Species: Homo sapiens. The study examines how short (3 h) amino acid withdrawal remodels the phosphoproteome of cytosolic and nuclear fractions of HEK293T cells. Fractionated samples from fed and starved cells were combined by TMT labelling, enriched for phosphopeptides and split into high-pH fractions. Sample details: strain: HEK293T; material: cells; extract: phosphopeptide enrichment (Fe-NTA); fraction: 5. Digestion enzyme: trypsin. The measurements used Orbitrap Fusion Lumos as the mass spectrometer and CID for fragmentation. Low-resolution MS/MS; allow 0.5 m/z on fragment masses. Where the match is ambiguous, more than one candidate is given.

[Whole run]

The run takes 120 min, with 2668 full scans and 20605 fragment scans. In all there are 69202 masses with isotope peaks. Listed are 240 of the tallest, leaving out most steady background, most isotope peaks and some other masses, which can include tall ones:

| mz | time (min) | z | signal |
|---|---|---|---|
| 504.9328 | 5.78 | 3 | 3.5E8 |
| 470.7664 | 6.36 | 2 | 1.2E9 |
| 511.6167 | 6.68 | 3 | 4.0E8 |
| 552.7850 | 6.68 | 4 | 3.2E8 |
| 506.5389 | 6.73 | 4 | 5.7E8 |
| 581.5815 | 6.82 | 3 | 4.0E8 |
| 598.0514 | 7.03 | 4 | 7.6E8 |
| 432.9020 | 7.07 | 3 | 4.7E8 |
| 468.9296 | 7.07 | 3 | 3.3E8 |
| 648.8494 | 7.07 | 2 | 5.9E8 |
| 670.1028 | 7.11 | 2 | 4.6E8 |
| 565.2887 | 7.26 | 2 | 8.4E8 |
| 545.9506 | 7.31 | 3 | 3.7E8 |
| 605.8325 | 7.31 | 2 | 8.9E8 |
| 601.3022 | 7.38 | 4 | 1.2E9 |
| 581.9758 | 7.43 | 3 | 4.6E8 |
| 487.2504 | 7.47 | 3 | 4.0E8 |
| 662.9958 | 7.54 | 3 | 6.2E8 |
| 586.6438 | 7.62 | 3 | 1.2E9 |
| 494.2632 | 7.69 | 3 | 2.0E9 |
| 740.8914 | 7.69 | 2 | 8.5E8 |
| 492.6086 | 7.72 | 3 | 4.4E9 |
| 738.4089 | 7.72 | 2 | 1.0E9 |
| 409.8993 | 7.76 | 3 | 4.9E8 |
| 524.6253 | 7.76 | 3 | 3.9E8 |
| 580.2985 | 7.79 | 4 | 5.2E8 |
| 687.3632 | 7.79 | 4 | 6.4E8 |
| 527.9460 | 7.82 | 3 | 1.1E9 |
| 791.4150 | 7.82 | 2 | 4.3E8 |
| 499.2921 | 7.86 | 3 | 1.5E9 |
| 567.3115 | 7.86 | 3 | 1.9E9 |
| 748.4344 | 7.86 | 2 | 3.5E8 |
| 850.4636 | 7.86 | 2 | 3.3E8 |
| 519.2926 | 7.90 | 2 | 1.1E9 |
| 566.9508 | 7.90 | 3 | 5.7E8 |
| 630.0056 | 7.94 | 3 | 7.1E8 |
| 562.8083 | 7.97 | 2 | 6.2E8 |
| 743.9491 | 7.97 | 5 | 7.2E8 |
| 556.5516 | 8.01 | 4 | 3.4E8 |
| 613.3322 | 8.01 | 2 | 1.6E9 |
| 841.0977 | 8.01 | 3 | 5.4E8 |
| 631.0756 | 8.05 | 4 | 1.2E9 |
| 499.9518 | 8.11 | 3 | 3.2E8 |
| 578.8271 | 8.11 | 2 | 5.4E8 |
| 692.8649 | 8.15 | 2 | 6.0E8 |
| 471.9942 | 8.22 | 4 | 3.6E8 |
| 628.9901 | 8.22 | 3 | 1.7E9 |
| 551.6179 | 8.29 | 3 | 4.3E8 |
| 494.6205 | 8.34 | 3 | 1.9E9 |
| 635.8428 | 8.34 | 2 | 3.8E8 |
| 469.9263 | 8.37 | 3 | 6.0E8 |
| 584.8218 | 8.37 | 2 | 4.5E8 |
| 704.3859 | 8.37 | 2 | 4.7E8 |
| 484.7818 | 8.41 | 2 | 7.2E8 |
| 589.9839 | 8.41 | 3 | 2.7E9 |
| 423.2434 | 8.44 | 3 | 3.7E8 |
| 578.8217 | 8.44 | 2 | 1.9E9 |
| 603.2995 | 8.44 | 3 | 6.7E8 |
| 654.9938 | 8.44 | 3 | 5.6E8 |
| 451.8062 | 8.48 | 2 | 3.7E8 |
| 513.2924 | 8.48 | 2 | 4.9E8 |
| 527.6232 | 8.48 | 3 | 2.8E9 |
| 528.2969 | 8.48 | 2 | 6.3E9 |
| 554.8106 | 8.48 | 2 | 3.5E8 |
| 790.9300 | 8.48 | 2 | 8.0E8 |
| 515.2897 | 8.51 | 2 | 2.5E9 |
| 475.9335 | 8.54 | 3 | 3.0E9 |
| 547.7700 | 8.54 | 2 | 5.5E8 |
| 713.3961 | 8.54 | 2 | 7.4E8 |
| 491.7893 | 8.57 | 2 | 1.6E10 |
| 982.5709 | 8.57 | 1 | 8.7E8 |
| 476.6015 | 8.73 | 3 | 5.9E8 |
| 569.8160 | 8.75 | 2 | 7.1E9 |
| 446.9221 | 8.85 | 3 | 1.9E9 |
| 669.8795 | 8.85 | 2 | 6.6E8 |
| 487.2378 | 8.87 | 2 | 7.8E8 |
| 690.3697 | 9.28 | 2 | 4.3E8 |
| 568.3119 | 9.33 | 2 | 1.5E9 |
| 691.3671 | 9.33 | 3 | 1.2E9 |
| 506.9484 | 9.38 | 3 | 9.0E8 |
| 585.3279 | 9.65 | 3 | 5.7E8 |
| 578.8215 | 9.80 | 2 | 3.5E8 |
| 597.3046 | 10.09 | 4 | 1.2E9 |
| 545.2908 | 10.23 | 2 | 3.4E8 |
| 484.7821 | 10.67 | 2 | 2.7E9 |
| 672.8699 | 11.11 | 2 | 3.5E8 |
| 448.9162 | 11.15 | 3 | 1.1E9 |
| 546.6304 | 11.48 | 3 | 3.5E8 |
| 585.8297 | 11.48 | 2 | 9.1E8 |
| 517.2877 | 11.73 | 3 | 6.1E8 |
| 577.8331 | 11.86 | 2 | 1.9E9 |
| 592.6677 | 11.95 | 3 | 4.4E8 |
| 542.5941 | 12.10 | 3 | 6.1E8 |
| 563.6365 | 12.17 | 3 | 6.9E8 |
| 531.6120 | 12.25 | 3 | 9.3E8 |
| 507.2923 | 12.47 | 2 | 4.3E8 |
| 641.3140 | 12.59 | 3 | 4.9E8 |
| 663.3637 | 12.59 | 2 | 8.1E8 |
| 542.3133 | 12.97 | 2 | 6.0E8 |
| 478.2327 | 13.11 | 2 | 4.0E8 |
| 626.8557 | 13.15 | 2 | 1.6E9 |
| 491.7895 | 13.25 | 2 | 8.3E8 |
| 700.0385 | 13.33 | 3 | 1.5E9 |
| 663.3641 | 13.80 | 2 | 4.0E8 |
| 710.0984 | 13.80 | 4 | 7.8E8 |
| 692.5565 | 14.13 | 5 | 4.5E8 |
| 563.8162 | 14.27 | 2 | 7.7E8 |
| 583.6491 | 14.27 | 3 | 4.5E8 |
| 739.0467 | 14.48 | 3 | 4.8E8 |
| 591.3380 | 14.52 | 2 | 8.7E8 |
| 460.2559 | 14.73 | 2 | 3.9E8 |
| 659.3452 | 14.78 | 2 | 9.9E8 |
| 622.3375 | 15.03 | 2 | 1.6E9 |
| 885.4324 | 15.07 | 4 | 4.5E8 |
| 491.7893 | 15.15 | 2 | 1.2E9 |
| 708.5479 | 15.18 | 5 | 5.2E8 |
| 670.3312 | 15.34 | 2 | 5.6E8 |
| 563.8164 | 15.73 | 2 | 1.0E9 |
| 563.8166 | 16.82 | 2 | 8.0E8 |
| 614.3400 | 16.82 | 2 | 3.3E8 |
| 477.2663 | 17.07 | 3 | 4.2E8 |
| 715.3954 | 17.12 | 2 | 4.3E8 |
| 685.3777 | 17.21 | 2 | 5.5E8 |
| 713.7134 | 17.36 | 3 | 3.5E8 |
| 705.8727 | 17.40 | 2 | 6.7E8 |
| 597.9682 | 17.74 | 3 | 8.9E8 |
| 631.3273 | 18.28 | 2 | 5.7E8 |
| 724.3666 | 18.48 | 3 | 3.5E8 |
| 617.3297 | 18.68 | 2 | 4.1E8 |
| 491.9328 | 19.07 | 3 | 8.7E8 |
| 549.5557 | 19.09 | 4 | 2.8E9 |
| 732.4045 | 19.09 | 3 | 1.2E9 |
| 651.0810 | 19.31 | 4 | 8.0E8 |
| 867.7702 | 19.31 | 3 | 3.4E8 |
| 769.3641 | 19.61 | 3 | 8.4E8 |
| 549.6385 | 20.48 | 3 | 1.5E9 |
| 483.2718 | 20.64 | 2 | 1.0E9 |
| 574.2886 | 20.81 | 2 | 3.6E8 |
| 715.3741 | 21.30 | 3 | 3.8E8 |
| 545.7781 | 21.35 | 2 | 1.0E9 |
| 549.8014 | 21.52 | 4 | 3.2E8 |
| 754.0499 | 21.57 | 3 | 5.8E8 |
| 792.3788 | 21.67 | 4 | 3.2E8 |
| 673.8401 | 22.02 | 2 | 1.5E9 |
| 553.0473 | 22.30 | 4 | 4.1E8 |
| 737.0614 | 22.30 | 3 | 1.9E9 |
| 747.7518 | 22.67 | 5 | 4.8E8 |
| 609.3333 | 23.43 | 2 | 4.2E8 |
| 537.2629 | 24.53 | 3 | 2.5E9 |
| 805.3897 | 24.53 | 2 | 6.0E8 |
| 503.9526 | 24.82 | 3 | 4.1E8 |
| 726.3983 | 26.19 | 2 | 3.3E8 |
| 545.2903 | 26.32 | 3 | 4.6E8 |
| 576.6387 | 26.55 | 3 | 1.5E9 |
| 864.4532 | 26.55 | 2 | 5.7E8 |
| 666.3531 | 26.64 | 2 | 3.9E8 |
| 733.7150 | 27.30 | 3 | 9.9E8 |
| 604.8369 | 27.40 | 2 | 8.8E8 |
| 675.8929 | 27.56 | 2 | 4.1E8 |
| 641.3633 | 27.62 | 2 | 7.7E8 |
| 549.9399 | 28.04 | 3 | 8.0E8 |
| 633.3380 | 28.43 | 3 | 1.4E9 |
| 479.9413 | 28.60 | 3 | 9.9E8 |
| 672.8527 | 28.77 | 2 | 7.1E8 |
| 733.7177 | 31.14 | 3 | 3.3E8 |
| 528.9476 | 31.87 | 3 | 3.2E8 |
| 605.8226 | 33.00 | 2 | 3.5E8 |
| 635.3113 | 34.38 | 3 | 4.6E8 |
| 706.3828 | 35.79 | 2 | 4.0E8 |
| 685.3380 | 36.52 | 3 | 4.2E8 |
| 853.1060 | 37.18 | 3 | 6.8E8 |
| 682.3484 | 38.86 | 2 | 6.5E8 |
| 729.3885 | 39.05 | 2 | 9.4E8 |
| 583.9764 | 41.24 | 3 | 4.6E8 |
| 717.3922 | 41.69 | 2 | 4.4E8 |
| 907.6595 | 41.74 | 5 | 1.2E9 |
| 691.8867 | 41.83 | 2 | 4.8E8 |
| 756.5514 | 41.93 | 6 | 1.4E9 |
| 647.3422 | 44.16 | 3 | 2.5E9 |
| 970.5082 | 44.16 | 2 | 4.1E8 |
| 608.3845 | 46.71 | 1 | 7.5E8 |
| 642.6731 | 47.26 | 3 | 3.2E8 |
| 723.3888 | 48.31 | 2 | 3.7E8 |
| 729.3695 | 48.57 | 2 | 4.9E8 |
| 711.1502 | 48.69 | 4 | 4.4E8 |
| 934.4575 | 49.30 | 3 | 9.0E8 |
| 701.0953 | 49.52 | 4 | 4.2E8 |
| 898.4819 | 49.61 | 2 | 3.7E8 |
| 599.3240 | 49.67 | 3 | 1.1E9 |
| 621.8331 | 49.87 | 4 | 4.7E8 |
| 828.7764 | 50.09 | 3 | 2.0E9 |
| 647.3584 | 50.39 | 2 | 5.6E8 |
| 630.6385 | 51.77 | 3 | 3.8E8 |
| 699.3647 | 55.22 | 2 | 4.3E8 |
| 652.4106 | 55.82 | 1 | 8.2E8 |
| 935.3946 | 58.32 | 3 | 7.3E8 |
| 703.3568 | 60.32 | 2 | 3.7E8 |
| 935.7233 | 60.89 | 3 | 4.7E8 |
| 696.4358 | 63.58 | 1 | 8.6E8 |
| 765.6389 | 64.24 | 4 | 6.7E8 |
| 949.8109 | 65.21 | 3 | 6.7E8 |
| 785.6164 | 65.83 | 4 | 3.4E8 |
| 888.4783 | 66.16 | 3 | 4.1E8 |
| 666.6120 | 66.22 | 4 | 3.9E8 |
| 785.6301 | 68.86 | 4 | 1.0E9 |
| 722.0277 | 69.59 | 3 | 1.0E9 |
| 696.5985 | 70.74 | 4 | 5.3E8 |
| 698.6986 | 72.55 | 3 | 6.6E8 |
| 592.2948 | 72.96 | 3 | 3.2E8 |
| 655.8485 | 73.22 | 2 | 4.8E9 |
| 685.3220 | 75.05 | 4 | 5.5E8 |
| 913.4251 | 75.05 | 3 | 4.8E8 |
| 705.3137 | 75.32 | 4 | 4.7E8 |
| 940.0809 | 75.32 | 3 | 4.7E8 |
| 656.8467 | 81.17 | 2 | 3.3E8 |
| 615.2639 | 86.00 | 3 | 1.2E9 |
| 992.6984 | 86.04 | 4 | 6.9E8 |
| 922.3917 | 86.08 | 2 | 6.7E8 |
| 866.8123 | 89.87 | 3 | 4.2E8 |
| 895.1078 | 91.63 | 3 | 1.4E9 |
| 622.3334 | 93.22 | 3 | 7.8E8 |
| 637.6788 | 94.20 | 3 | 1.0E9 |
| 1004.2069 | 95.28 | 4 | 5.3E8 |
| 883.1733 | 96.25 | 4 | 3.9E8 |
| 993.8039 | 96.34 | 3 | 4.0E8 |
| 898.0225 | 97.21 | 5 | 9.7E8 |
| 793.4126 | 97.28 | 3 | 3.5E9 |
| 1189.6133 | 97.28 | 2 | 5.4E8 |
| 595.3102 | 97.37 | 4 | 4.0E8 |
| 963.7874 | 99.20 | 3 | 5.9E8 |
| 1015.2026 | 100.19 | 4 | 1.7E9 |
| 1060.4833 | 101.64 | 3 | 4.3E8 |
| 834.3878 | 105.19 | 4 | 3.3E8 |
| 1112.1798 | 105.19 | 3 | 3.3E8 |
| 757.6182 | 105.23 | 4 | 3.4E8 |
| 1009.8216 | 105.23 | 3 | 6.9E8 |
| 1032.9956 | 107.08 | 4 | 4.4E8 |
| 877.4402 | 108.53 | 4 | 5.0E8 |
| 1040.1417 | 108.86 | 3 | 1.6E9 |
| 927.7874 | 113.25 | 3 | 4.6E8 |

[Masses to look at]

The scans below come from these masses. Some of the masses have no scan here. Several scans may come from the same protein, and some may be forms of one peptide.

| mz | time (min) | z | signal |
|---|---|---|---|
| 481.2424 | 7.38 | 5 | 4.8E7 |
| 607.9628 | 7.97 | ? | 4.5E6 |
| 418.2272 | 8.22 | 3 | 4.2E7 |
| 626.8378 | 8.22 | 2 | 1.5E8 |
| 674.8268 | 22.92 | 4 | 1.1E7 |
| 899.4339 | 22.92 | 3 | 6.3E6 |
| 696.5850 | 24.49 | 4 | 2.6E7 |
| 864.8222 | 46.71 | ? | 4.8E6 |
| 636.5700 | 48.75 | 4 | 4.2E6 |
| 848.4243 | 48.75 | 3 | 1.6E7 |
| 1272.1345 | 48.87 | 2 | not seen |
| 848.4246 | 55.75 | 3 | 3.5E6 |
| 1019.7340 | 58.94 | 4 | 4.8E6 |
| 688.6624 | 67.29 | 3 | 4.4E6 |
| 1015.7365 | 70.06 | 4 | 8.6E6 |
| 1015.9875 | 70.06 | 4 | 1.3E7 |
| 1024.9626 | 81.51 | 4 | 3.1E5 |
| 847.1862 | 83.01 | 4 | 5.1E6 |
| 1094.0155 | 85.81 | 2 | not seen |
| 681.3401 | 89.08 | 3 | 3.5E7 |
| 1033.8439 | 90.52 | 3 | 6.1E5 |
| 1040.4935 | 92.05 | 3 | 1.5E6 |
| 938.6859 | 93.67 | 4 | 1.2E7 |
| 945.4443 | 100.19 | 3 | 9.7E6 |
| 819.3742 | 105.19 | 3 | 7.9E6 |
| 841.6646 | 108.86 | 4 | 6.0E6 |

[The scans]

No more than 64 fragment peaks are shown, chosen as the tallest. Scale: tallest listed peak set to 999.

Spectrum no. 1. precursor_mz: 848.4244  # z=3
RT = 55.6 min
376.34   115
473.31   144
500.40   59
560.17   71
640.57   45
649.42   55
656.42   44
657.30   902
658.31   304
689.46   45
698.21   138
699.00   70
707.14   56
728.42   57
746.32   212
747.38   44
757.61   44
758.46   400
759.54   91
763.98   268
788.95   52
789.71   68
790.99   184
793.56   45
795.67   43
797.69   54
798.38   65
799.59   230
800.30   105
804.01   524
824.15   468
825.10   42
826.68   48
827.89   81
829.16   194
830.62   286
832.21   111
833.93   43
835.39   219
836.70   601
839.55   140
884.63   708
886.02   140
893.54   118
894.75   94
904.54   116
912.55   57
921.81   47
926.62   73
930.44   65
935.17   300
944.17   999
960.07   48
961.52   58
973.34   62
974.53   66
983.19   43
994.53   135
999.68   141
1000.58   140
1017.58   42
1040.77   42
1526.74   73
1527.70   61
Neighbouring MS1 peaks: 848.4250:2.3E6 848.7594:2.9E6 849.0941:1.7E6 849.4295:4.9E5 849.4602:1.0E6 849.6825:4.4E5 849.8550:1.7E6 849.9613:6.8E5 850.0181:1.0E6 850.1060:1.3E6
ID: [TMT6plex]-TDNSVASS[Phospho]PSSAISTATPSPK[TMT6plex]
Est. probability: 65%
Alternative assignments: [TMT6plex]-TDNSVASSPSS[Phospho]AISTATPSPK[TMT6plex], probability 15%; [TMT6plex]-TDNSVASSPS[Phospho]SAISTATPSPK[TMT6plex], probability 10%; [TMT6plex]-TDNSVAS[Phospho]SPSSAISTATPSPK[TMT6plex], probability 5%
Annotated peaks, assuming the first: 944.17 b17^2 | 657.30 y4 | 884.63 b16-H2O^2 | 758.46 y5 | 658.31 y4+i | 935.17 b17-H2O^2 | 763.98 b13^2 | 746.32 b5 | 473.31 y2 | 999.68 y8-H2O | 698.21 b12-H2O^2 | 893.54 b16^2 | 904.54 b7 | 376.34 y1 | 800.30 b6-NH3 | 759.54 y5+i | 1526.74 b13 | 930.44 y7 | 798.38 b14-H2O^2 | 973.34 b8-H3PO4 | 1527.70 b13+i | 912.55 y7-H2O | 747.38 b5+i | 1017.58 y8

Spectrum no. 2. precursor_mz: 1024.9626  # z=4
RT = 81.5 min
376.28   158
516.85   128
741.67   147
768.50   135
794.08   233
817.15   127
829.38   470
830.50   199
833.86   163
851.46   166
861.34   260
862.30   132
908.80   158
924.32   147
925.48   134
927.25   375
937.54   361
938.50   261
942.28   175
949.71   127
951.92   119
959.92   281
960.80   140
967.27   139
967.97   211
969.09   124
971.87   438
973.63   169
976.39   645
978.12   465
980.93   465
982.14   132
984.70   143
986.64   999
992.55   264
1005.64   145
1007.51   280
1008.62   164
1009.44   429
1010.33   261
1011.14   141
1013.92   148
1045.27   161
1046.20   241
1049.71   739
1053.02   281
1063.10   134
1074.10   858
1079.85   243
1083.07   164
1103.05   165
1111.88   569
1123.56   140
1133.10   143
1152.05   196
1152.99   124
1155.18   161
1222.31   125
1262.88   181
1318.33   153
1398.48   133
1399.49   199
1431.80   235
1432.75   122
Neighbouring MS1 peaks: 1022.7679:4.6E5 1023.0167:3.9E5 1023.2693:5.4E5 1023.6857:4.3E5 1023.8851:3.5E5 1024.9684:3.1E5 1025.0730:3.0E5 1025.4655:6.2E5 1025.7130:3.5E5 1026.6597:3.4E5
ID: [TMT6plex]-QGSGS[Phospho]SQPMEVQEGYGFGSGDDPYSSAEPHVSGVK[TMT6plex] picked at isotope +1
Est. probability: 25%
Alternative assignments: [TMT6plex]-QGSGSS[Phospho]QPMEVQEGYGFGSGDDPYSSAEPHVSGVK[TMT6plex] picked at isotope +1, probability 25%; [TMT6plex]-QGS[Phospho]GSSQPMEVQEGYGFGSGDDPYSSAEPHVSGVK[TMT6plex] picked at isotope +1, probability 20%; [TMT6plex]-QGSGSSQPMEVQEGYGFGSGDDPYSSAEPHVS[Phospho]GVK[TMT6plex] picked at isotope +1, probability 5%; something else, probability 25%
Annotated peaks, assuming the first: 1074.10 y19-H2O^2 | 1111.88 y20^2 or b19^2 | 980.93 y17^2 | 1009.44 y18^2 | 937.54 y16^2 | 794.08 y13^2 | 851.46 y14^2 | 1083.07 y19^2 | 376.28 y1 | 741.67 y20^3 | 924.32 b7-NH3 | 1063.10 b19-H3PO4^2

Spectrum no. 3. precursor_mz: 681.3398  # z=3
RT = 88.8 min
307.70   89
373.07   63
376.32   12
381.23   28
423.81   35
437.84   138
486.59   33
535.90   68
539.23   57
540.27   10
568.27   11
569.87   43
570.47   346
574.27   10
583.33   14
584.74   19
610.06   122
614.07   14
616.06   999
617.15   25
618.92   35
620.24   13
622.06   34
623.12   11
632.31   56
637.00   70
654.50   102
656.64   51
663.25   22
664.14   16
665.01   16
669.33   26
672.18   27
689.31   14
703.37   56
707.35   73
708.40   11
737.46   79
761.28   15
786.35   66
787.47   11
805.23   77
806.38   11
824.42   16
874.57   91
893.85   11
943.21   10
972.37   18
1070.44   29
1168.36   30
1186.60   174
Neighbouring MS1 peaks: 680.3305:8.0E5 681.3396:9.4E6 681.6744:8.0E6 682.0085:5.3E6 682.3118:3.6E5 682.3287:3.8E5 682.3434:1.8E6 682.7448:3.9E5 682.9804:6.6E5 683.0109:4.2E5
ID: [TMT6plex]-RIDFIPVS[Phospho]PAPS[Phospho]PTR
Est. probability: 98%
Annotated peaks: 570.47 b8-H3PO4^2 | 437.84 b5^2 or y8-H3PO4^2 | 610.06 b8-H2O^2 or y6-H3PO4 | 654.50 b10-H3PO4^2 | 874.57 b5 | 307.70 b3^2 | 805.23 y7 | 707.35 y7-H3PO4 | 786.35 b12-H3PO4^2 | 373.07 y3 | 539.23 y5-H3PO4 | 632.31 y11-H2O^2 | 618.92 b9-H3PO4^2 | 486.59 y8^2 | 1168.36 y10 | 381.23 b4^2 | 806.38 y7+i | 708.40 y7-H3PO4+i | 540.27 y5-H3PO4+i

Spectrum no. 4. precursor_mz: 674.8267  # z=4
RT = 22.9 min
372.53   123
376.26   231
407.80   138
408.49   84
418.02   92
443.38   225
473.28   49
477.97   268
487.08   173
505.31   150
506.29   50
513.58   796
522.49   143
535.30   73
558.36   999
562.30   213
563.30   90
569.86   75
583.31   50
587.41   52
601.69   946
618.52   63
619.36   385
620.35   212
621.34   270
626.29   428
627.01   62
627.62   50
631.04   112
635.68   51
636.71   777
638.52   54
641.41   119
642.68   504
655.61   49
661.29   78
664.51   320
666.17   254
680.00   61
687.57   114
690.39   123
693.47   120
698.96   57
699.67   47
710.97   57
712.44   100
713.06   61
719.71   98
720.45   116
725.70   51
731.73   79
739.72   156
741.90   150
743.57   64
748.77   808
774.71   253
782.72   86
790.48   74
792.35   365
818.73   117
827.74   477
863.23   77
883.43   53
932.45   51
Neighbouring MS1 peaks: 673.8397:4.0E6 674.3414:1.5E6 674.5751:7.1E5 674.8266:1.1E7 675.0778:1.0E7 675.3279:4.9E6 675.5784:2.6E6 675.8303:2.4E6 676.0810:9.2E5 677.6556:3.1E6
ID: [TMT6plex]-AAAASAAAASAASGS[Phospho]PGPGEGSAGGEK[TMT6plex]
Est. probability: 35%
Alternative assignments: [TMT6plex]-AAAASAAAASAAS[Phospho]GSPGPGEGSAGGEK[TMT6plex], probability 30%; [TMT6plex]-AAAASAAAAS[Phospho]AASGSPGPGEGSAGGEK[TMT6plex], probability 30%
Annotated peaks, assuming the first: 601.69 b13^2 | 748.77 y14^2 | 827.74 y16^2 | 619.36 y4 | 792.35 y15^2 | 664.51 b15-H3PO4^2 | 376.26 y1 | 443.38 b3 or b9^2 | 562.30 y3 | 505.31 y2 | 690.39 y5 | 719.71 y13^2 | 563.30 y3+i | 743.57 b7 | 713.06 b16-H3PO4^2 | 583.31 b5-H2O | 506.29 y2+i

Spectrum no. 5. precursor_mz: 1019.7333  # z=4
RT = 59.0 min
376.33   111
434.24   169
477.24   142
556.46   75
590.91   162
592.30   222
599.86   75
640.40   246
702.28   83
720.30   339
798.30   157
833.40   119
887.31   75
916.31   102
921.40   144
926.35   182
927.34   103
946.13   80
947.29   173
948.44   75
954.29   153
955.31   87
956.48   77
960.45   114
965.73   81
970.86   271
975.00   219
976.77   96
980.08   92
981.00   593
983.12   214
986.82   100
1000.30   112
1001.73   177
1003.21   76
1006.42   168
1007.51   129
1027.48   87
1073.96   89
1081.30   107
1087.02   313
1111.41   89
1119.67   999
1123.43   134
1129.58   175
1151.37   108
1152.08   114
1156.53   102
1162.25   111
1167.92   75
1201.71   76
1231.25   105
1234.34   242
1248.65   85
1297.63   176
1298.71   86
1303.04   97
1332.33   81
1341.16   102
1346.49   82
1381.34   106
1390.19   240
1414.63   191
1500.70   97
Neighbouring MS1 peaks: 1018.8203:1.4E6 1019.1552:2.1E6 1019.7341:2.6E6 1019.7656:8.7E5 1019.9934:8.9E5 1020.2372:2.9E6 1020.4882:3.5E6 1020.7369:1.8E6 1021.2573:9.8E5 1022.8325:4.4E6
ID: [TMT6plex]-GM[Oxidation]PPGLQGQSVSSGSSEIK[TMT6plex]S[Phospho]DDEGDENLQDTK[TMT6plex]
Est. probability: 65%
Alternative assignments: [TMT6plex]-GM[Oxidation]PPGLQGQSVSSGSS[Phospho]EIK[TMT6plex]SDDEGDENLQDTK[TMT6plex], probability 15%; [TMT6plex]-GM[Oxidation]PPGLQGQSVSSGS[Phospho]SEIK[TMT6plex]SDDEGDENLQDTK[TMT6plex], probability 10%
Annotated peaks, assuming the first: 720.30 y4 | 1390.19 y21^2 | 592.30 y3 | 1414.63 b23^2 | 926.35 b7 | 1297.63 b11 or y20-H3PO4^2 | 947.29 y6 | 434.24 b2 | 798.30 b6 | 477.24 y2 | 833.40 y5 | 1152.08 b19^2 | 1231.25 y17^2 | 927.34 b7+i | 916.31 b17^2 | 1341.16 y21-H3PO4^2 or b22-H2O^2 | 1500.70 b25^2 or a14 | 1303.04 y19^2 | 1073.96 y15-H3PO4^2 | 1111.41 b9 | 1248.65 y9 | 702.28 y4-H2O | 1346.49 y20^2 | 948.44 y6+i | 599.86 b10^2 | 556.46 b9^2

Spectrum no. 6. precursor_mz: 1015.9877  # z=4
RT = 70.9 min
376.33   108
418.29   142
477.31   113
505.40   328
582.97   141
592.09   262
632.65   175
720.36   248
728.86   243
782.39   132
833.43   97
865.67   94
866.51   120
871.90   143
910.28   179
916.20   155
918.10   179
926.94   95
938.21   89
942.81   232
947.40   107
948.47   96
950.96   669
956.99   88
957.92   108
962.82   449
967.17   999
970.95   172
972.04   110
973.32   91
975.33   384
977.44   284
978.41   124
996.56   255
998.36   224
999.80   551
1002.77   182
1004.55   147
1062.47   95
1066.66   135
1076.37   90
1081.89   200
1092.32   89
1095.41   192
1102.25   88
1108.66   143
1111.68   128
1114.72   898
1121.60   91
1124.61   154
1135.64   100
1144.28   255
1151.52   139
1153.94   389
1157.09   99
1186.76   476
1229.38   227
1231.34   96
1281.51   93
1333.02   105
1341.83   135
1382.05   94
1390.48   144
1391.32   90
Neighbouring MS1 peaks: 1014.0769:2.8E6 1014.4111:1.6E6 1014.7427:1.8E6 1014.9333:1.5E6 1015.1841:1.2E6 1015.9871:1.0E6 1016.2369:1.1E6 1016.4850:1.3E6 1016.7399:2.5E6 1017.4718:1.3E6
ID: [TMT6plex]-GMPPGLQGQSVSSGS[Phospho]SEIK[TMT6plex]SDDEGDENLQDTK[TMT6plex] picked at isotope +1
Est. probability: 20%
Alternative assignments: [TMT6plex]-GMPPGLQGQSVSS[Phospho]GSSEIK[TMT6plex]SDDEGDENLQDTK[TMT6plex] picked at isotope +1, probability 15%; [TMT6plex]-GMPPGLQGQSVSSGSS[Phospho]EIK[TMT6plex]SDDEGDENLQDTK[TMT6plex] picked at isotope +1, probability 15%; [TMT6plex]-GMPPGLQGQSVS[Phospho]SGSSEIK[TMT6plex]SDDEGDENLQDTK[TMT6plex] picked at isotope +1, probability 15%; something else, probability 35%
Annotated peaks, assuming the first: 967.17 b8 | 592.09 y3 | 720.36 y4 | 1095.41 b9 | 910.28 b7 | 1390.48 y21^2 or y22-H3PO4^2 | 1341.83 b22^2 | 782.39 b6 | 477.31 y2 | 947.40 y6 | 1333.02 b22-H2O^2 | 833.43 y5 | 1231.34 y9-NH3 | 1281.51 b11 | 1076.37 y7

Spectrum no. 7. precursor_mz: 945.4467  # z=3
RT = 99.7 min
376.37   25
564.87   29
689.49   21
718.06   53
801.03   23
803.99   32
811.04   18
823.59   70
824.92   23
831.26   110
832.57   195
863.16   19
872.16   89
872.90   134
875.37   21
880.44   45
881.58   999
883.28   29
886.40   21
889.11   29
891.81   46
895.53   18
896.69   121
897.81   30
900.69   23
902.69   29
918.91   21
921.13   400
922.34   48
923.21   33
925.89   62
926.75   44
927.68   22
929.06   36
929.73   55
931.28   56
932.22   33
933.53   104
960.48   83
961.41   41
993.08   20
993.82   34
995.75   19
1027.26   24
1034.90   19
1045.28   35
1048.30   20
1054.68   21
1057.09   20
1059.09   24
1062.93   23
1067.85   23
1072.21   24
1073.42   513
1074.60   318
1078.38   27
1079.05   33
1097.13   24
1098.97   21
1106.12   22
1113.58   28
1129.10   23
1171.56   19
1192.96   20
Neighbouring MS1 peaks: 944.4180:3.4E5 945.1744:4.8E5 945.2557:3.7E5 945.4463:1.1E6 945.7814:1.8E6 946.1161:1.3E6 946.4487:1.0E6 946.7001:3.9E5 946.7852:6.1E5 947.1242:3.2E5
ID: [TMT6plex]-MELDLELPPGTGGS[Phospho]PAEGGGSGGGGGLR
Est. probability: 60%
Alternative assignments: [TMT6plex]-MELDLELPPGTGGSPAEGGGS[Phospho]GGGGGLR, probability 25%; something else, probability 15%
Annotated peaks, assuming the first: 881.58 y21^2 | 1073.42 b7 | 1074.60 b7+i | 832.57 y20^2 or y21-H3PO4^2 | 831.26 y11 or b5 | 872.16 y21-H2O^2 | 960.48 b6 or y12 | 564.87 y14^2

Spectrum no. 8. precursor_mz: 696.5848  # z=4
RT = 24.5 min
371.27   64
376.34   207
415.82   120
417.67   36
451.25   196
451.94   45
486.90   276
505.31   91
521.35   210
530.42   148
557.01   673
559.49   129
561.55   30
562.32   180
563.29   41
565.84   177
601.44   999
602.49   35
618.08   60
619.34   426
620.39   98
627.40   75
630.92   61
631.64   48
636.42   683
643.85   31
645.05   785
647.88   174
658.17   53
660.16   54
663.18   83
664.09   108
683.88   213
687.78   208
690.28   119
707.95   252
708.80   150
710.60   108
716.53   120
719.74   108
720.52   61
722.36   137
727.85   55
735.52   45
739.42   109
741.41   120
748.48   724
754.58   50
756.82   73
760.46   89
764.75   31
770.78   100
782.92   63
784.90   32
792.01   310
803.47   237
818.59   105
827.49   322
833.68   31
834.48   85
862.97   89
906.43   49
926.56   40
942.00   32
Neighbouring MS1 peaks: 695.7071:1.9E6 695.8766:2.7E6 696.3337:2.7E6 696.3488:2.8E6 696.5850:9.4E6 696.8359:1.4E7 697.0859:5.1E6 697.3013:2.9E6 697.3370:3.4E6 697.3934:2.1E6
ID: [TMT6plex]-SAAAASAAAASAASGS[Phospho]PGPGEGSAGGEK[TMT6plex]
Est. probability: 90%
Alternative assignments: [TMT6plex]-SAAAASAAAASAAS[Phospho]GSPGPGEGSAGGEK[TMT6plex], probability 5%
Annotated peaks, assuming the first: 601.44 b5 | 645.05 b14^2 | 748.48 y14^2 | 619.34 y4 | 827.49 y16^2 | 792.01 y15^2 | 707.95 b16-H3PO4^2 | 376.34 y1 | 562.32 y3 | 530.42 b4 | 559.49 y10^2 | 741.41 b7-H2O | 690.28 y5 | 620.39 y4+i | 505.31 y2 | 760.46 y6-NH3 | 862.97 y17^2 | 834.48 y7 | 906.43 y18^2 | 563.29 y3+i | 926.56 b21-H3PO4^2 | 602.49 b5+i | 784.90 b18-H3PO4^2 | 942.00 y19^2

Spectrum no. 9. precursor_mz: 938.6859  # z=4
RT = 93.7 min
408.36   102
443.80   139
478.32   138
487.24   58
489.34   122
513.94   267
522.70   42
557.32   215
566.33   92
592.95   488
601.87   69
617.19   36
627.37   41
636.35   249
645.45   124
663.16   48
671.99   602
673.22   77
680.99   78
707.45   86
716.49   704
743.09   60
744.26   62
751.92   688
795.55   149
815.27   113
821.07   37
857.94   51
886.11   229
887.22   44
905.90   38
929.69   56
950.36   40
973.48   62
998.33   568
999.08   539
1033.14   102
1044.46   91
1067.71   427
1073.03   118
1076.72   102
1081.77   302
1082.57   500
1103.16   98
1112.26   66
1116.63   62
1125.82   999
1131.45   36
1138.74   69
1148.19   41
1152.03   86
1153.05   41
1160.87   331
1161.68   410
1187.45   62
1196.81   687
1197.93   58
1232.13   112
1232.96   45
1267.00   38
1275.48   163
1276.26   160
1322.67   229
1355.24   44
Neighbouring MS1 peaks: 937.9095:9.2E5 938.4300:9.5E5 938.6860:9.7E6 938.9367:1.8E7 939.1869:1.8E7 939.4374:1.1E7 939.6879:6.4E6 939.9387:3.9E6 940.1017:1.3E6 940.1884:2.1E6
ID: [TMT6plex]-STAPSAAASASASAAASS[Phospho]PAGGGAEALELLEHC[Carbamidomethyl]GVC[Carbamidomethyl]R
Est. probability: 95%
Annotated peaks: 1125.82 y21^2 | 716.49 b15^2 or a6 | 751.92 b16^2 | 1196.81 y23^2 | 998.33 y19^2 | 1160.87 y22^2 | 1081.77 y20^2 | 886.11 y16^2 | 1275.48 y25^2 | 795.55 b17^2 | 443.80 b8^2 | 645.45 a5 or b13^2 | 489.34 b3 | 1073.03 y20-H2O^2 | 815.27 b7 | 1232.13 y24^2 | 1076.72 y21-H3PO4^2 | 408.36 b7^2 | 1033.14 y20-H3PO4^2 | 566.33 b11^2 | 1044.46 b10 | 1152.03 y22-H2O^2 | 744.26 b6 | 973.48 b9 | 1116.63 y21-H2O^2 | 1131.45 b11

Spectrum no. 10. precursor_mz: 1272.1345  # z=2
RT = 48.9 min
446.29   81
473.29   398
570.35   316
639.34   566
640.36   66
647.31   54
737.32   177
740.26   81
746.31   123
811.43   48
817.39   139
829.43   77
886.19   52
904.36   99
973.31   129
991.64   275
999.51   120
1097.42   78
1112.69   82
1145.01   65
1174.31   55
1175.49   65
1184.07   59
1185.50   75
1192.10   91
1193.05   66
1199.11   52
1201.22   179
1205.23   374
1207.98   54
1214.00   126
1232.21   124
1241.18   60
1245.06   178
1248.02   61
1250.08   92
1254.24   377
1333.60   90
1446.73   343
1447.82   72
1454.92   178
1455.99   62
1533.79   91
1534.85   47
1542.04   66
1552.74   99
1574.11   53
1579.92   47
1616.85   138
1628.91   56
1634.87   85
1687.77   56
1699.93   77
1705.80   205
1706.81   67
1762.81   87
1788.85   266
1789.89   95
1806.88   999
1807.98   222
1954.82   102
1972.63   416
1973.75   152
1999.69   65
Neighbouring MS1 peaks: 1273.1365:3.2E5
ID: [TMT6plex]-TDNSVASSPSSAISTATPS[Phospho]PK[TMT6plex]
Est. probability: 99%
Annotated peaks: 1806.88 b17 | 639.34 y4-H3PO4 | 473.29 y2 | 1446.73 b13 | 991.64 b8 | 1788.85 b17-H2O | 1807.98 b17+i | 1705.80 b16 | 1454.92 y13-H3PO4 | 737.32 y4 | 817.39 b6 | 1616.85 b15-H2O | 973.31 b8-H2O | 746.31 b5 | 999.51 y8-H3PO4 | 1552.74 y13 | 904.36 b7 | 1789.89 b17-H2O+i | 1533.79 b14 | 1333.60 b12 | 1634.87 b15 | 1112.69 y9-H3PO4 | 446.29 b2 | 1097.42 y8 | 1699.93 y16-H3PO4 | 1447.82 b13+i | 1706.81 b16+i | 1175.49 b10 | 1455.99 y13-H3PO4+i | 1628.91 y15-H3PO4 | 1687.77 b16-H2O | 647.31 b4 | 811.43 y6-H3PO4

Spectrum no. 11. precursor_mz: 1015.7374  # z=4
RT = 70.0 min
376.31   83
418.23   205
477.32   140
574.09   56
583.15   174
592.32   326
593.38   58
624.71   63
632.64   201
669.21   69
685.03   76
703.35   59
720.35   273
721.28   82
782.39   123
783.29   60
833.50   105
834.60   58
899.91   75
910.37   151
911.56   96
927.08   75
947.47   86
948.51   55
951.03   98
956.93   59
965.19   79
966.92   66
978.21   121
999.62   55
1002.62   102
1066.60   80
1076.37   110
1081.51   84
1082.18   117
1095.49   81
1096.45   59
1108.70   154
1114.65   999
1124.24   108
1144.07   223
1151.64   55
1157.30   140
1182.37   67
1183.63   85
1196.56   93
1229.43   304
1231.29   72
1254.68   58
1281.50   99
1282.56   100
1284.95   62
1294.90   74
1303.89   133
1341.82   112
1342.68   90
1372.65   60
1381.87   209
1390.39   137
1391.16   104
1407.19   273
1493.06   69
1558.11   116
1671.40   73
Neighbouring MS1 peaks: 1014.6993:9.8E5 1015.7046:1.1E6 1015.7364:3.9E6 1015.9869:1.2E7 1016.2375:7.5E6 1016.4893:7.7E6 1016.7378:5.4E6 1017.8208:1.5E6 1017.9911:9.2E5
ID: [TMT6plex]-GMPPGLQGQSVSS[Phospho]GSSEIK[TMT6plex]SDDEGDENLQDTK[TMT6plex]
Est. probability: 25%
Alternative assignments: [TMT6plex]-GMPPGLQGQSVSSGS[Phospho]SEIK[TMT6plex]SDDEGDENLQDTK[TMT6plex], probability 25%; [TMT6plex]-GMPPGLQGQSVSSGSS[Phospho]EIK[TMT6plex]SDDEGDENLQDTK[TMT6plex], probability 20%; [TMT6plex]-GMPPGLQGQSVS[Phospho]SGSSEIK[TMT6plex]SDDEGDENLQDTK[TMT6plex], probability 15%; something else, probability 15%
Annotated peaks, assuming the first: 592.32 y3 | 720.35 y4 | 418.23 b2 | 910.37 b7 | 477.32 y2 | 1390.39 y21^2 | 782.39 b6 | 833.50 y5 | 1281.50 b11 | 911.56 b7+i | 947.47 y6 | 1183.63 b19^2 | 376.31 y1 | 721.28 y4+i | 1095.49 b9 | 899.91 b17-H3PO4^2 | 669.21 b5 | 624.71 y9^2 | 783.29 b6+i | 703.35 y4-NH3 | 1096.45 b9+i | 593.38 y3+i | 834.60 y5+i

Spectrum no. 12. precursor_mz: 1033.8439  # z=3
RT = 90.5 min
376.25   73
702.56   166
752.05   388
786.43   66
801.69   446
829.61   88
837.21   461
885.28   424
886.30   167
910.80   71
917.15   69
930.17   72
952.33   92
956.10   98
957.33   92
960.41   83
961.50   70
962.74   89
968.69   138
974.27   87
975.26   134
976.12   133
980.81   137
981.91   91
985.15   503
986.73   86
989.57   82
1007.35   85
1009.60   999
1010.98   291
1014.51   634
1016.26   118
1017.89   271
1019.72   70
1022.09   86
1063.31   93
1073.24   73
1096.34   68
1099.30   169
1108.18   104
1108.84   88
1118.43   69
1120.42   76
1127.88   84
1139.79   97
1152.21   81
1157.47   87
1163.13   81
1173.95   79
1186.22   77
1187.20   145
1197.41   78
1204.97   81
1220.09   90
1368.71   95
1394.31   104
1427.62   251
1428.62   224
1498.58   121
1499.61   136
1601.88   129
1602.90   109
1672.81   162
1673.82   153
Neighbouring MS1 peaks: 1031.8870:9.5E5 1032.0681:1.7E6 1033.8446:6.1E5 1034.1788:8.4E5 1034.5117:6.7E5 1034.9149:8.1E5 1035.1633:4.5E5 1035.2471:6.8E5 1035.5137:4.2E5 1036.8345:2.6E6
ID: [TMT6plex]-LASPSGSTSSGLEVVAPEGTSAPGGGPGTLDD
Est. probability: 60%
Alternative assignments: something else, probability 40%
Annotated peaks: 837.21 b16^2 | 801.69 b15^2 | 885.28 y10 | 752.05 b14^2 | 1427.62 y16 | 1428.62 y16+i | 1099.30 b22-H2O^2 | 886.30 y10+i | 702.56 b13^2 | 1672.81 b16 | 1673.82 b16+i | 1499.61 y17+i | 1601.88 b15 | 1498.58 y17 | 1602.90 b15+i | 1108.18 b22^2 | 829.61 b7

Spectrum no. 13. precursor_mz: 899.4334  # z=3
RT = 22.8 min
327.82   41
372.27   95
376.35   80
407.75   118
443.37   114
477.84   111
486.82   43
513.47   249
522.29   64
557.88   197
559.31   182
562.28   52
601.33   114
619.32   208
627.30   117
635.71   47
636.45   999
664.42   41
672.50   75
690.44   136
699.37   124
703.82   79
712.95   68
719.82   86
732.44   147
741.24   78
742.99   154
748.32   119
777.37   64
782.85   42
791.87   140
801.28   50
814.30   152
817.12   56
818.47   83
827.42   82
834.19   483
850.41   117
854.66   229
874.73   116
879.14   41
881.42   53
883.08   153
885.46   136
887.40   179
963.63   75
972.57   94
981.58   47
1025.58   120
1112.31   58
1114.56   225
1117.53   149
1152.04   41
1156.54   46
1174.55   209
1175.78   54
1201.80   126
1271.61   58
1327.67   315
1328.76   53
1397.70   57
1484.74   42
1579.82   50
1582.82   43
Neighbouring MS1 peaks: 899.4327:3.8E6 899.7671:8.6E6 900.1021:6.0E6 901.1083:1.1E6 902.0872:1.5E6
Against scan 8, this peptide measures about 87.03 Da lighter. The peaks in common include that scan's y3, y4, y5, y7, y10^2, y14^2, y15^2 and y16^2.
ID: [TMT6plex]-AAAASAAAASAASGS[Phospho]PGPGEGSAGGEK[TMT6plex]
Est. probability: 98%
Annotated peaks: 636.45 y12^2 | 834.19 y7 | 1327.67 b15-H3PO4 | 1114.56 b12 | 1174.55 y11 | 619.32 y4 | 557.88 b12^2 | 559.31 y10^2 | 742.99 y15-H3PO4^2 | 883.08 b20-H3PO4^2 | 814.30 b8 or y17-H3PO4^2 | 1117.53 y10 | 791.87 y15^2 | 885.46 b9 | 690.44 y5 | 699.37 y14-H3PO4^2 | 1025.58 b11-H2O | 748.32 y14^2 | 407.75 b8^2 | 601.33 b5 or b13^2 | 443.37 b3 or b9^2 | 372.27 b2 | 972.57 b10 | 719.82 y13^2 | 818.47 b19-H3PO4^2 or y16-H2O^2 | 827.42 y16^2 | 376.35 y1 | 741.24 b17-H3PO4^2 | 712.95 b16-H3PO4^2 | 777.37 y6 | 522.29 b11^2 | 1271.61 y12 | 1397.70 y14-H3PO4 | 1328.76 b15-H3PO4+i | 562.28 y3 | 1579.82 b17 | 1156.54 y11-H2O | 1484.74 y15-H3PO4 | 782.85 y15-H2O^2 | 1152.04 b26-H2O^2 | 664.42 b15-H3PO4^2

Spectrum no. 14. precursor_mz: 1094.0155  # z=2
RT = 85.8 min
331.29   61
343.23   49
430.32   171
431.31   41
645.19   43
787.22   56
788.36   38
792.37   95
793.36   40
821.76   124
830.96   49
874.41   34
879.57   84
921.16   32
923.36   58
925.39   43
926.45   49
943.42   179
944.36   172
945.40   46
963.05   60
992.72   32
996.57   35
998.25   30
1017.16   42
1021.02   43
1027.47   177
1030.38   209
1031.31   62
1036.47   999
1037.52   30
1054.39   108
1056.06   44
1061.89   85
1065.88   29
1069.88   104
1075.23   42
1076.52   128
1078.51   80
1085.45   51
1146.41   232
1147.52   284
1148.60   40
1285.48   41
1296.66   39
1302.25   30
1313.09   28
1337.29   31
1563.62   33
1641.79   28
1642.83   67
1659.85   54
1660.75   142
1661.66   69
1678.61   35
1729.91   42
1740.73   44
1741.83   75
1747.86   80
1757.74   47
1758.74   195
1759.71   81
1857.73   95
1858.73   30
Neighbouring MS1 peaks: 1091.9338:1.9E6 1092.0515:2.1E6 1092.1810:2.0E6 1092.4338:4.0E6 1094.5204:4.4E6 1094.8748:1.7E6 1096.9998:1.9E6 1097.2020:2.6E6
ID: [TMT6plex]-LSPPYSS[Phospho]PQEFAQDVGR
Est. probability: 98%
Annotated peaks: 1146.41 y10 | 1758.74 b14-H3PO4 | 943.42 b7-H3PO4 | 430.32 b2 | 1660.75 y14 | 792.37 y7 | 879.57 y15^2 | 1759.71 b14-H3PO4+i | 1741.83 b13 | 1661.66 y14+i | 1642.83 y14-H2O | 331.29 y3 | 1659.85 y15-H3PO4 | 343.23 b1 | 1757.74 y15 | 1740.73 y15-NH3 | 431.31 b2+i | 793.36 y7+i | 1296.66 y11-NH3 | 1563.62 y13

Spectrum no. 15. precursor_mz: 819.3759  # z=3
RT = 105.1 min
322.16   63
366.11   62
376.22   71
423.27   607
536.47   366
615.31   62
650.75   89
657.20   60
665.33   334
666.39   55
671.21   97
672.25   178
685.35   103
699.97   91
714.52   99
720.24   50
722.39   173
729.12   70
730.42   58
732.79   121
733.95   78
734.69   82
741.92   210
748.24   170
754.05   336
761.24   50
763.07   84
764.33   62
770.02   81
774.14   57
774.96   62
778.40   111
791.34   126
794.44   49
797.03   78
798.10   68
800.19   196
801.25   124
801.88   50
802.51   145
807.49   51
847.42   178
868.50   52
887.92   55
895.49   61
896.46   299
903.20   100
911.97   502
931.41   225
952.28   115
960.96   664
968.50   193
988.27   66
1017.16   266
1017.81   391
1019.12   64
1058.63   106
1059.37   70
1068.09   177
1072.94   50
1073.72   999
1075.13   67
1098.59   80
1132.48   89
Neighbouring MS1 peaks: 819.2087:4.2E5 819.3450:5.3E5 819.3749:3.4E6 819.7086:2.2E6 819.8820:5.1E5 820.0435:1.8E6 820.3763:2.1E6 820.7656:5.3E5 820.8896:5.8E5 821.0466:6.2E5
ID: [TMT6plex]-LSGQNAMGS[Phospho]QDS[Phospho]LLEITFR
Est. probability: 99%
Annotated peaks: 960.96 b15^2 | 423.27 y3 | 911.97 b15-H3PO4^2 | 1017.81 b16^2 | 536.47 y4 | 665.33 y5 | 896.46 b14^2 | 931.41 b7 | 968.50 b16-H3PO4^2 | 847.42 b14-H3PO4^2 | 1068.09 b17^2 | 791.34 b13-H3PO4^2 | 778.40 y6 | 1058.63 y8 | 714.52 y12-H3PO4^2 | 699.97 b11^2 | 1132.48 b18-H2O^2 | 650.75 b11-H3PO4^2 | 734.69 y11^2 or b12-H3PO4^2 | 1019.12 b17-H3PO4^2 | 322.16 y2 | 615.31 b4 | 666.39 y5+i

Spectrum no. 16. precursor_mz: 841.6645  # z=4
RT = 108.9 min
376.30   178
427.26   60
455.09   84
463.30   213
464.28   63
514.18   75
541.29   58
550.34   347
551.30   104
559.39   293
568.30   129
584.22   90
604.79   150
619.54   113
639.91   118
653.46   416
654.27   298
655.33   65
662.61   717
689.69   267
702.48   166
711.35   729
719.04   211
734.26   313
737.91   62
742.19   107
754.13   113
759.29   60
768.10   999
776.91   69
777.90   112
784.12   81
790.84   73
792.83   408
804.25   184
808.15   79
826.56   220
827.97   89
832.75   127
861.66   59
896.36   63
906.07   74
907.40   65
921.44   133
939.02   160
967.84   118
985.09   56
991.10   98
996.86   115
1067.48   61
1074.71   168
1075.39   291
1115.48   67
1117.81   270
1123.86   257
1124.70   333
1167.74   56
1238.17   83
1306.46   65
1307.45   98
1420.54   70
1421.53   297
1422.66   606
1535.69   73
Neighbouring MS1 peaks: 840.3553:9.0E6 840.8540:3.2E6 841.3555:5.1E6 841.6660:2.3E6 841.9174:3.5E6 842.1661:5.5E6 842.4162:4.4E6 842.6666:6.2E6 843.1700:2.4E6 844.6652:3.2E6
ID: [TMT6plex]-VSTTTDSPVS[Phospho]PAQAAS[Phospho]PFIPLDELSSK[TMT6plex]
Est. probability: 75%
Alternative assignments: [TMT6plex]-VSTTTDS[Phospho]PVSPAQAAS[Phospho]PFIPLDELSSK[TMT6plex], probability 15%
Annotated peaks, assuming the first: 792.83 y5 | 550.34 y3 | 559.39 y8^2 or b9^2 | 1075.39 b19-H3PO4^2 or y18-H3PO4^2 | 1117.81 y8 or b9 | 689.69 y10^2 | 826.56 b14^2 | 463.30 y2 | 376.30 y1 | 921.44 b7 | 777.90 b14-H3PO4^2 | 742.19 b13-H3PO4^2 | 551.30 y3+i | 808.15 y13-H3PO4^2 | 790.84 b13^2 | 896.36 b16-H3PO4^2 | 464.28 y2+i | 737.91 y11^2 | 1067.48 b18^2 | 985.09 b17-H2O^2

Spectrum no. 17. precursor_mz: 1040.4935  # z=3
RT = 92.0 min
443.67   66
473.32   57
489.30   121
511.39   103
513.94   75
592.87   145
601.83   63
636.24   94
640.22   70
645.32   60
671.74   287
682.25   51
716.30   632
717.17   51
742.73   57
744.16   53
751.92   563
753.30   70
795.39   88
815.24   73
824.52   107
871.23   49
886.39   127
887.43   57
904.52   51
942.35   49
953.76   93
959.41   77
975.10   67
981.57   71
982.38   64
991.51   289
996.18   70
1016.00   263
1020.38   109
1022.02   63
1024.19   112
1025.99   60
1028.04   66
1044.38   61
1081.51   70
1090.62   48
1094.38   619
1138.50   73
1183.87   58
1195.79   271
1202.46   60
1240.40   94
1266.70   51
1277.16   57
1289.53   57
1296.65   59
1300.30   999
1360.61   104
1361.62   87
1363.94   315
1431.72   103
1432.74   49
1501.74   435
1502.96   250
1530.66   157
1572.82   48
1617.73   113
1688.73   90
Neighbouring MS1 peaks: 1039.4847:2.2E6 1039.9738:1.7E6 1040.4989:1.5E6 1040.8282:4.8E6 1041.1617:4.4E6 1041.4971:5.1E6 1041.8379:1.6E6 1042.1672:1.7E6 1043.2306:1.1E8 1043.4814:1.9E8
Compared with scan 9, the neutral mass is about 632.26 Da lighter. The peaks in common include scan 9's b3, b10, b16^2 and b17^2. Moved by the same mass, divided by the ion's charge: that scan's y25^2 to 959.41 (y20^2 here).
ID: [TMT6plex]-STAPSAAASASASAAASS[Phospho]PAGGGAEALELLEH
Est. probability: 98%
Annotated peaks: 716.30 b15^2 or a6 | 751.92 b16^2 | 1363.94 y14 | 991.51 b21^2 | 1195.79 y12 | 1530.66 y15 | 886.39 b8 | 489.30 b3 | 1617.73 y16 | 1020.38 b22^2 | 824.52 y7 | 1360.61 b14 | 1431.72 b15 | 511.39 y4 | 1240.40 b27^2 | 953.76 y8 or b20-H2O^2 | 1688.73 y17 | 795.39 b17^2 | 959.41 y20^2 | 1138.50 y11 | 640.22 y5 | 753.30 y6 | 1081.51 y10 | 1044.38 b10 | 1202.46 b12 | 887.43 b8+i | 1289.53 b13 | 1266.70 y13

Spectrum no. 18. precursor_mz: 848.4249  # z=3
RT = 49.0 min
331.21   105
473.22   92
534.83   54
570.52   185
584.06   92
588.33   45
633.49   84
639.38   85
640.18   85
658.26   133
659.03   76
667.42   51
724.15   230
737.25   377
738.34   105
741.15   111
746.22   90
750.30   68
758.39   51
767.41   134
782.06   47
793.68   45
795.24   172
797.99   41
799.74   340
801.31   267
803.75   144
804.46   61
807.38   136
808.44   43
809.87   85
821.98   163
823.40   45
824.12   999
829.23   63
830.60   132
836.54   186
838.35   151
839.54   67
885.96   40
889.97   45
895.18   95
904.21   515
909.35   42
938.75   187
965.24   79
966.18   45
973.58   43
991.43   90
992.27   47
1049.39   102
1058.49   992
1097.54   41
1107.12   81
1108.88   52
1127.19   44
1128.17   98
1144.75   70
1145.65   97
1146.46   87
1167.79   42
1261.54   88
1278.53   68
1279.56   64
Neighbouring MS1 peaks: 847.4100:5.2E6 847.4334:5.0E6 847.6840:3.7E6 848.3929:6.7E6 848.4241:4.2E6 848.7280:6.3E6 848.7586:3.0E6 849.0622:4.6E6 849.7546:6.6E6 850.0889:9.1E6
Same neutral mass as scan 10, at another charge and at about the same time. Shared peaks include that scan's b5, b8, y2, y4 and y8.
ID: [TMT6plex]-TDNSVASSPSSAISTATPS[Phospho]PK[TMT6plex]
Est. probability: 95%
Annotated peaks: 1058.49 y20-H3PO4^2 | 904.21 b17^2 or b7 | 737.25 y4 | 724.15 b13^2 | 838.35 y5 | 767.41 b14^2 | 658.26 b12-H2O^2 | 738.34 y4+i | 331.21 b1 | 1049.39 y19^2 | 473.22 y2 | 746.22 b5 | 991.43 b8 | 639.38 y4-H3PO4 | 640.18 y3 | 1107.12 y20^2 | 839.54 y5+i | 758.39 b14-H2O^2 | 667.42 b12^2 | 992.27 b8+i | 588.33 b10^2 | 909.35 y6 | 1097.54 y8

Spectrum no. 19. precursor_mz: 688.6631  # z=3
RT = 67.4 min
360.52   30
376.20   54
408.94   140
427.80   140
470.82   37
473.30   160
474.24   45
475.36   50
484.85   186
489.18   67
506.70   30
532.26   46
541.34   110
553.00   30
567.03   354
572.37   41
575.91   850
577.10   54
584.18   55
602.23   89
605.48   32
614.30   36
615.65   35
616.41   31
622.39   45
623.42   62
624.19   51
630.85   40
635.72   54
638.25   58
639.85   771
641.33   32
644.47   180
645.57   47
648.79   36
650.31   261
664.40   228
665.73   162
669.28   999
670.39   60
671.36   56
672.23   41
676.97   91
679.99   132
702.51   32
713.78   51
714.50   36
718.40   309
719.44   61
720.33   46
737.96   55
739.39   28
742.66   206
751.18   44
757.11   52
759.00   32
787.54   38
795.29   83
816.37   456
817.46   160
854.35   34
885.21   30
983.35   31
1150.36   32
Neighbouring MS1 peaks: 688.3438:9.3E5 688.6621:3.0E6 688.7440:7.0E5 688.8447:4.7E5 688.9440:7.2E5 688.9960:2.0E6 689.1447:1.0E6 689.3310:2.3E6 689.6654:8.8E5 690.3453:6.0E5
ID: [TMT6plex]-DLGSHDNLS[Phospho]PPFVNSR
Est. probability: 99%
Annotated peaks: 575.91 b9-H3PO4^2 | 816.37 y7 | 664.40 b10-H2O^2 | 484.85 b7^2 | 817.46 y7+i | 408.94 y7^2 | 427.80 b6^2 | 541.34 b8^2 | 602.23 b4 | 376.20 y3 | 622.39 y5 | 614.30 y11-H3PO4^2 | 854.35 b6 | 983.35 y8 | 739.39 b5

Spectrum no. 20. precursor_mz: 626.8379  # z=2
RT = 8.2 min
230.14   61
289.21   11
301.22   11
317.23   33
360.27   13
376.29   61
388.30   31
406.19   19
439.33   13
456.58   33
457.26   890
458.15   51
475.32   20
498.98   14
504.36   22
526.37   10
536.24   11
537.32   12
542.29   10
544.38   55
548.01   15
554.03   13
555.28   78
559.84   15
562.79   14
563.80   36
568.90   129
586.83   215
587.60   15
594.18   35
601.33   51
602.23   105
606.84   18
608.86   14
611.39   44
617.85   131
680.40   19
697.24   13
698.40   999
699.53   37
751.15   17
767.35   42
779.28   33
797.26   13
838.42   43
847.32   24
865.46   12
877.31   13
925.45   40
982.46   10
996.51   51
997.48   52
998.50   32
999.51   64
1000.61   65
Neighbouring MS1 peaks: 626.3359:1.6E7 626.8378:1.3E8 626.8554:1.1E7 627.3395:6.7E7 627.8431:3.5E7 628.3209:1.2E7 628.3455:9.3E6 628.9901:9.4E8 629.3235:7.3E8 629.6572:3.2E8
ID: [TMT6plex]-SAS[Phospho]PPQK[TMT6plex]
Est. probability: 99%
Annotated peaks: 698.40 y4 | 457.26 b3-H3PO4 | 617.85 parent-H2O^2 | 555.28 b3 | 376.29 y1 | 601.33 y3 | 458.15 b3-H3PO4+i | 838.42 y6-H3PO4 | 767.35 y5-H3PO4 | 699.53 y4+i | 779.28 b6-H3PO4 | 317.23 b1 | 388.30 b2 | 847.32 y5-H2O | 504.36 y2

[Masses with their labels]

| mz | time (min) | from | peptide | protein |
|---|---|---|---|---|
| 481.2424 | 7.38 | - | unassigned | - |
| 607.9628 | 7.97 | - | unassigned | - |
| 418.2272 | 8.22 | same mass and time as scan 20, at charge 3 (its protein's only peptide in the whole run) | [TMT6plex]-SAS[Phospho]PPQK[TMT6plex] | ELL (rests on one peptide) |
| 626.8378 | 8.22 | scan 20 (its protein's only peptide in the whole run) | [TMT6plex]-SAS[Phospho]PPQK[TMT6plex] | ELL (rests on one peptide) |
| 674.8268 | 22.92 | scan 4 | [TMT6plex]-AAAASAAAASAASGS[Phospho]PGPGEGSAGGEK[TMT6plex] (site uncertain) | TRIM28 |
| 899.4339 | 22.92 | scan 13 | [TMT6plex]-AAAASAAAASAASGS[Phospho]PGPGEGSAGGEK[TMT6plex] | TRIM28 |
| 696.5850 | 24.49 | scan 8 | [TMT6plex]-SAAAASAAAASAASGS[Phospho]PGPGEGSAGGEK[TMT6plex] (site uncertain) | TRIM28 |
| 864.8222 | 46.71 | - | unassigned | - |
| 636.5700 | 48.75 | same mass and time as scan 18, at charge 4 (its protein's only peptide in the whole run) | [TMT6plex]-TDNSVASSPSSAISTATPS[Phospho]PK[TMT6plex] | KDM6A (rests on one peptide) |
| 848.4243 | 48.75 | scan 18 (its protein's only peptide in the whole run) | [TMT6plex]-TDNSVASSPSSAISTATPS[Phospho]PK[TMT6plex] | KDM6A (rests on one peptide) |
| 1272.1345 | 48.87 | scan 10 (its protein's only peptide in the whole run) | [TMT6plex]-TDNSVASSPSSAISTATPS[Phospho]PK[TMT6plex] | KDM6A (rests on one peptide) |
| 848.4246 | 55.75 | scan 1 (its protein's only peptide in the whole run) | [TMT6plex]-TDNSVASS[Phospho]PSSAISTATPSPK[TMT6plex] (site uncertain) | KDM6A (rests on one peptide) |
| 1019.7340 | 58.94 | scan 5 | [TMT6plex]-GM[Oxidation]PPGLQGQSVSSGSSEIK[TMT6plex]S[Phospho]DDEGDENLQDTK[TMT6plex] (site uncertain) | TCF4 |
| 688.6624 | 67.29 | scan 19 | [TMT6plex]-DLGSHDNLS[Phospho]PPFVNSR | TCF4 |
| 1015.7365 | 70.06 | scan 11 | [TMT6plex]-GMPPGLQGQSVSS[Phospho]GSSEIK[TMT6plex]SDDEGDENLQDTK[TMT6plex] (site uncertain) | TCF4 |
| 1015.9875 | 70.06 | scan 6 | [TMT6plex]-GMPPGLQGQSVSSGS[Phospho]SEIK[TMT6plex]SDDEGDENLQDTK[TMT6plex] picked at isotope +1 (only a guess) | TCF4, if the peptide is right |
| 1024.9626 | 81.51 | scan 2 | [TMT6plex]-QGSGS[Phospho]SQPMEVQEGYGFGSGDDPYSSAEPHVSGVK[TMT6plex] picked at isotope +1 (only a guess) | TRIM28, if the peptide is right |
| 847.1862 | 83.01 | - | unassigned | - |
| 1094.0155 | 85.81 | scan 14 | [TMT6plex]-LSPPYSS[Phospho]PQEFAQDVGR | TRIM28 |
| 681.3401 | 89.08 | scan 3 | [TMT6plex]-RIDFIPVS[Phospho]PAPS[Phospho]PTR | PABIR1 |
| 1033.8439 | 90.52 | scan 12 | [TMT6plex]-LASPSGSTSSGLEVVAPEGTSAPGGGPGTLDD (uncertain) | TRIM28, if the peptide is right |
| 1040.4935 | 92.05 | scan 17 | [TMT6plex]-STAPSAAASASASAAASS[Phospho]PAGGGAEALELLEH | TRIM28 |
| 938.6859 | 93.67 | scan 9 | [TMT6plex]-STAPSAAASASASAAASS[Phospho]PAGGGAEALELLEHC[Carbamidomethyl]GVC[Carbamidomethyl]R | TRIM28 |
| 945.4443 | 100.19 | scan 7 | [TMT6plex]-MELDLELPPGTGGS[Phospho]PAEGGGSGGGGGLR (site uncertain) | PABIR1 |
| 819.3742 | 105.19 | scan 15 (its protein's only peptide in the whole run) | [TMT6plex]-LSGQNAMGS[Phospho]QDS[Phospho]LLEITFR | NOS1AP (rests on one peptide) |
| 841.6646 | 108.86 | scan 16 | [TMT6plex]-VSTTTDSPVS[Phospho]PAQAAS[Phospho]PFIPLDELSSK[TMT6plex] (site uncertain) | PABIR1 |

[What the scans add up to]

- Scans 3, 7 and 16: 3 peptides of PPP2R1A-PPP2R2A-interacting phosphatase regulator 1 (PABIR1, Q96E09). These scans cover residues 6-33, 136-150 and 261-287 of its 287 residues.
- Scans 4, 8, 9, 13, 14 and 17: 5 peptides of Transcription intermediary factor 1-beta (TRIM28, Q13263). These scans cover residues 4-31, 33-69 and 751-767 of its 835 residues. Scans 2 and 12 may belong here too.
- Scans 5, 11 and 19: 2 peptides of Transcription factor 4 (TCF4, P15884). These scans cover residues 84-99 and 496-527 of its 667 residues. Scan 6 may belong here too.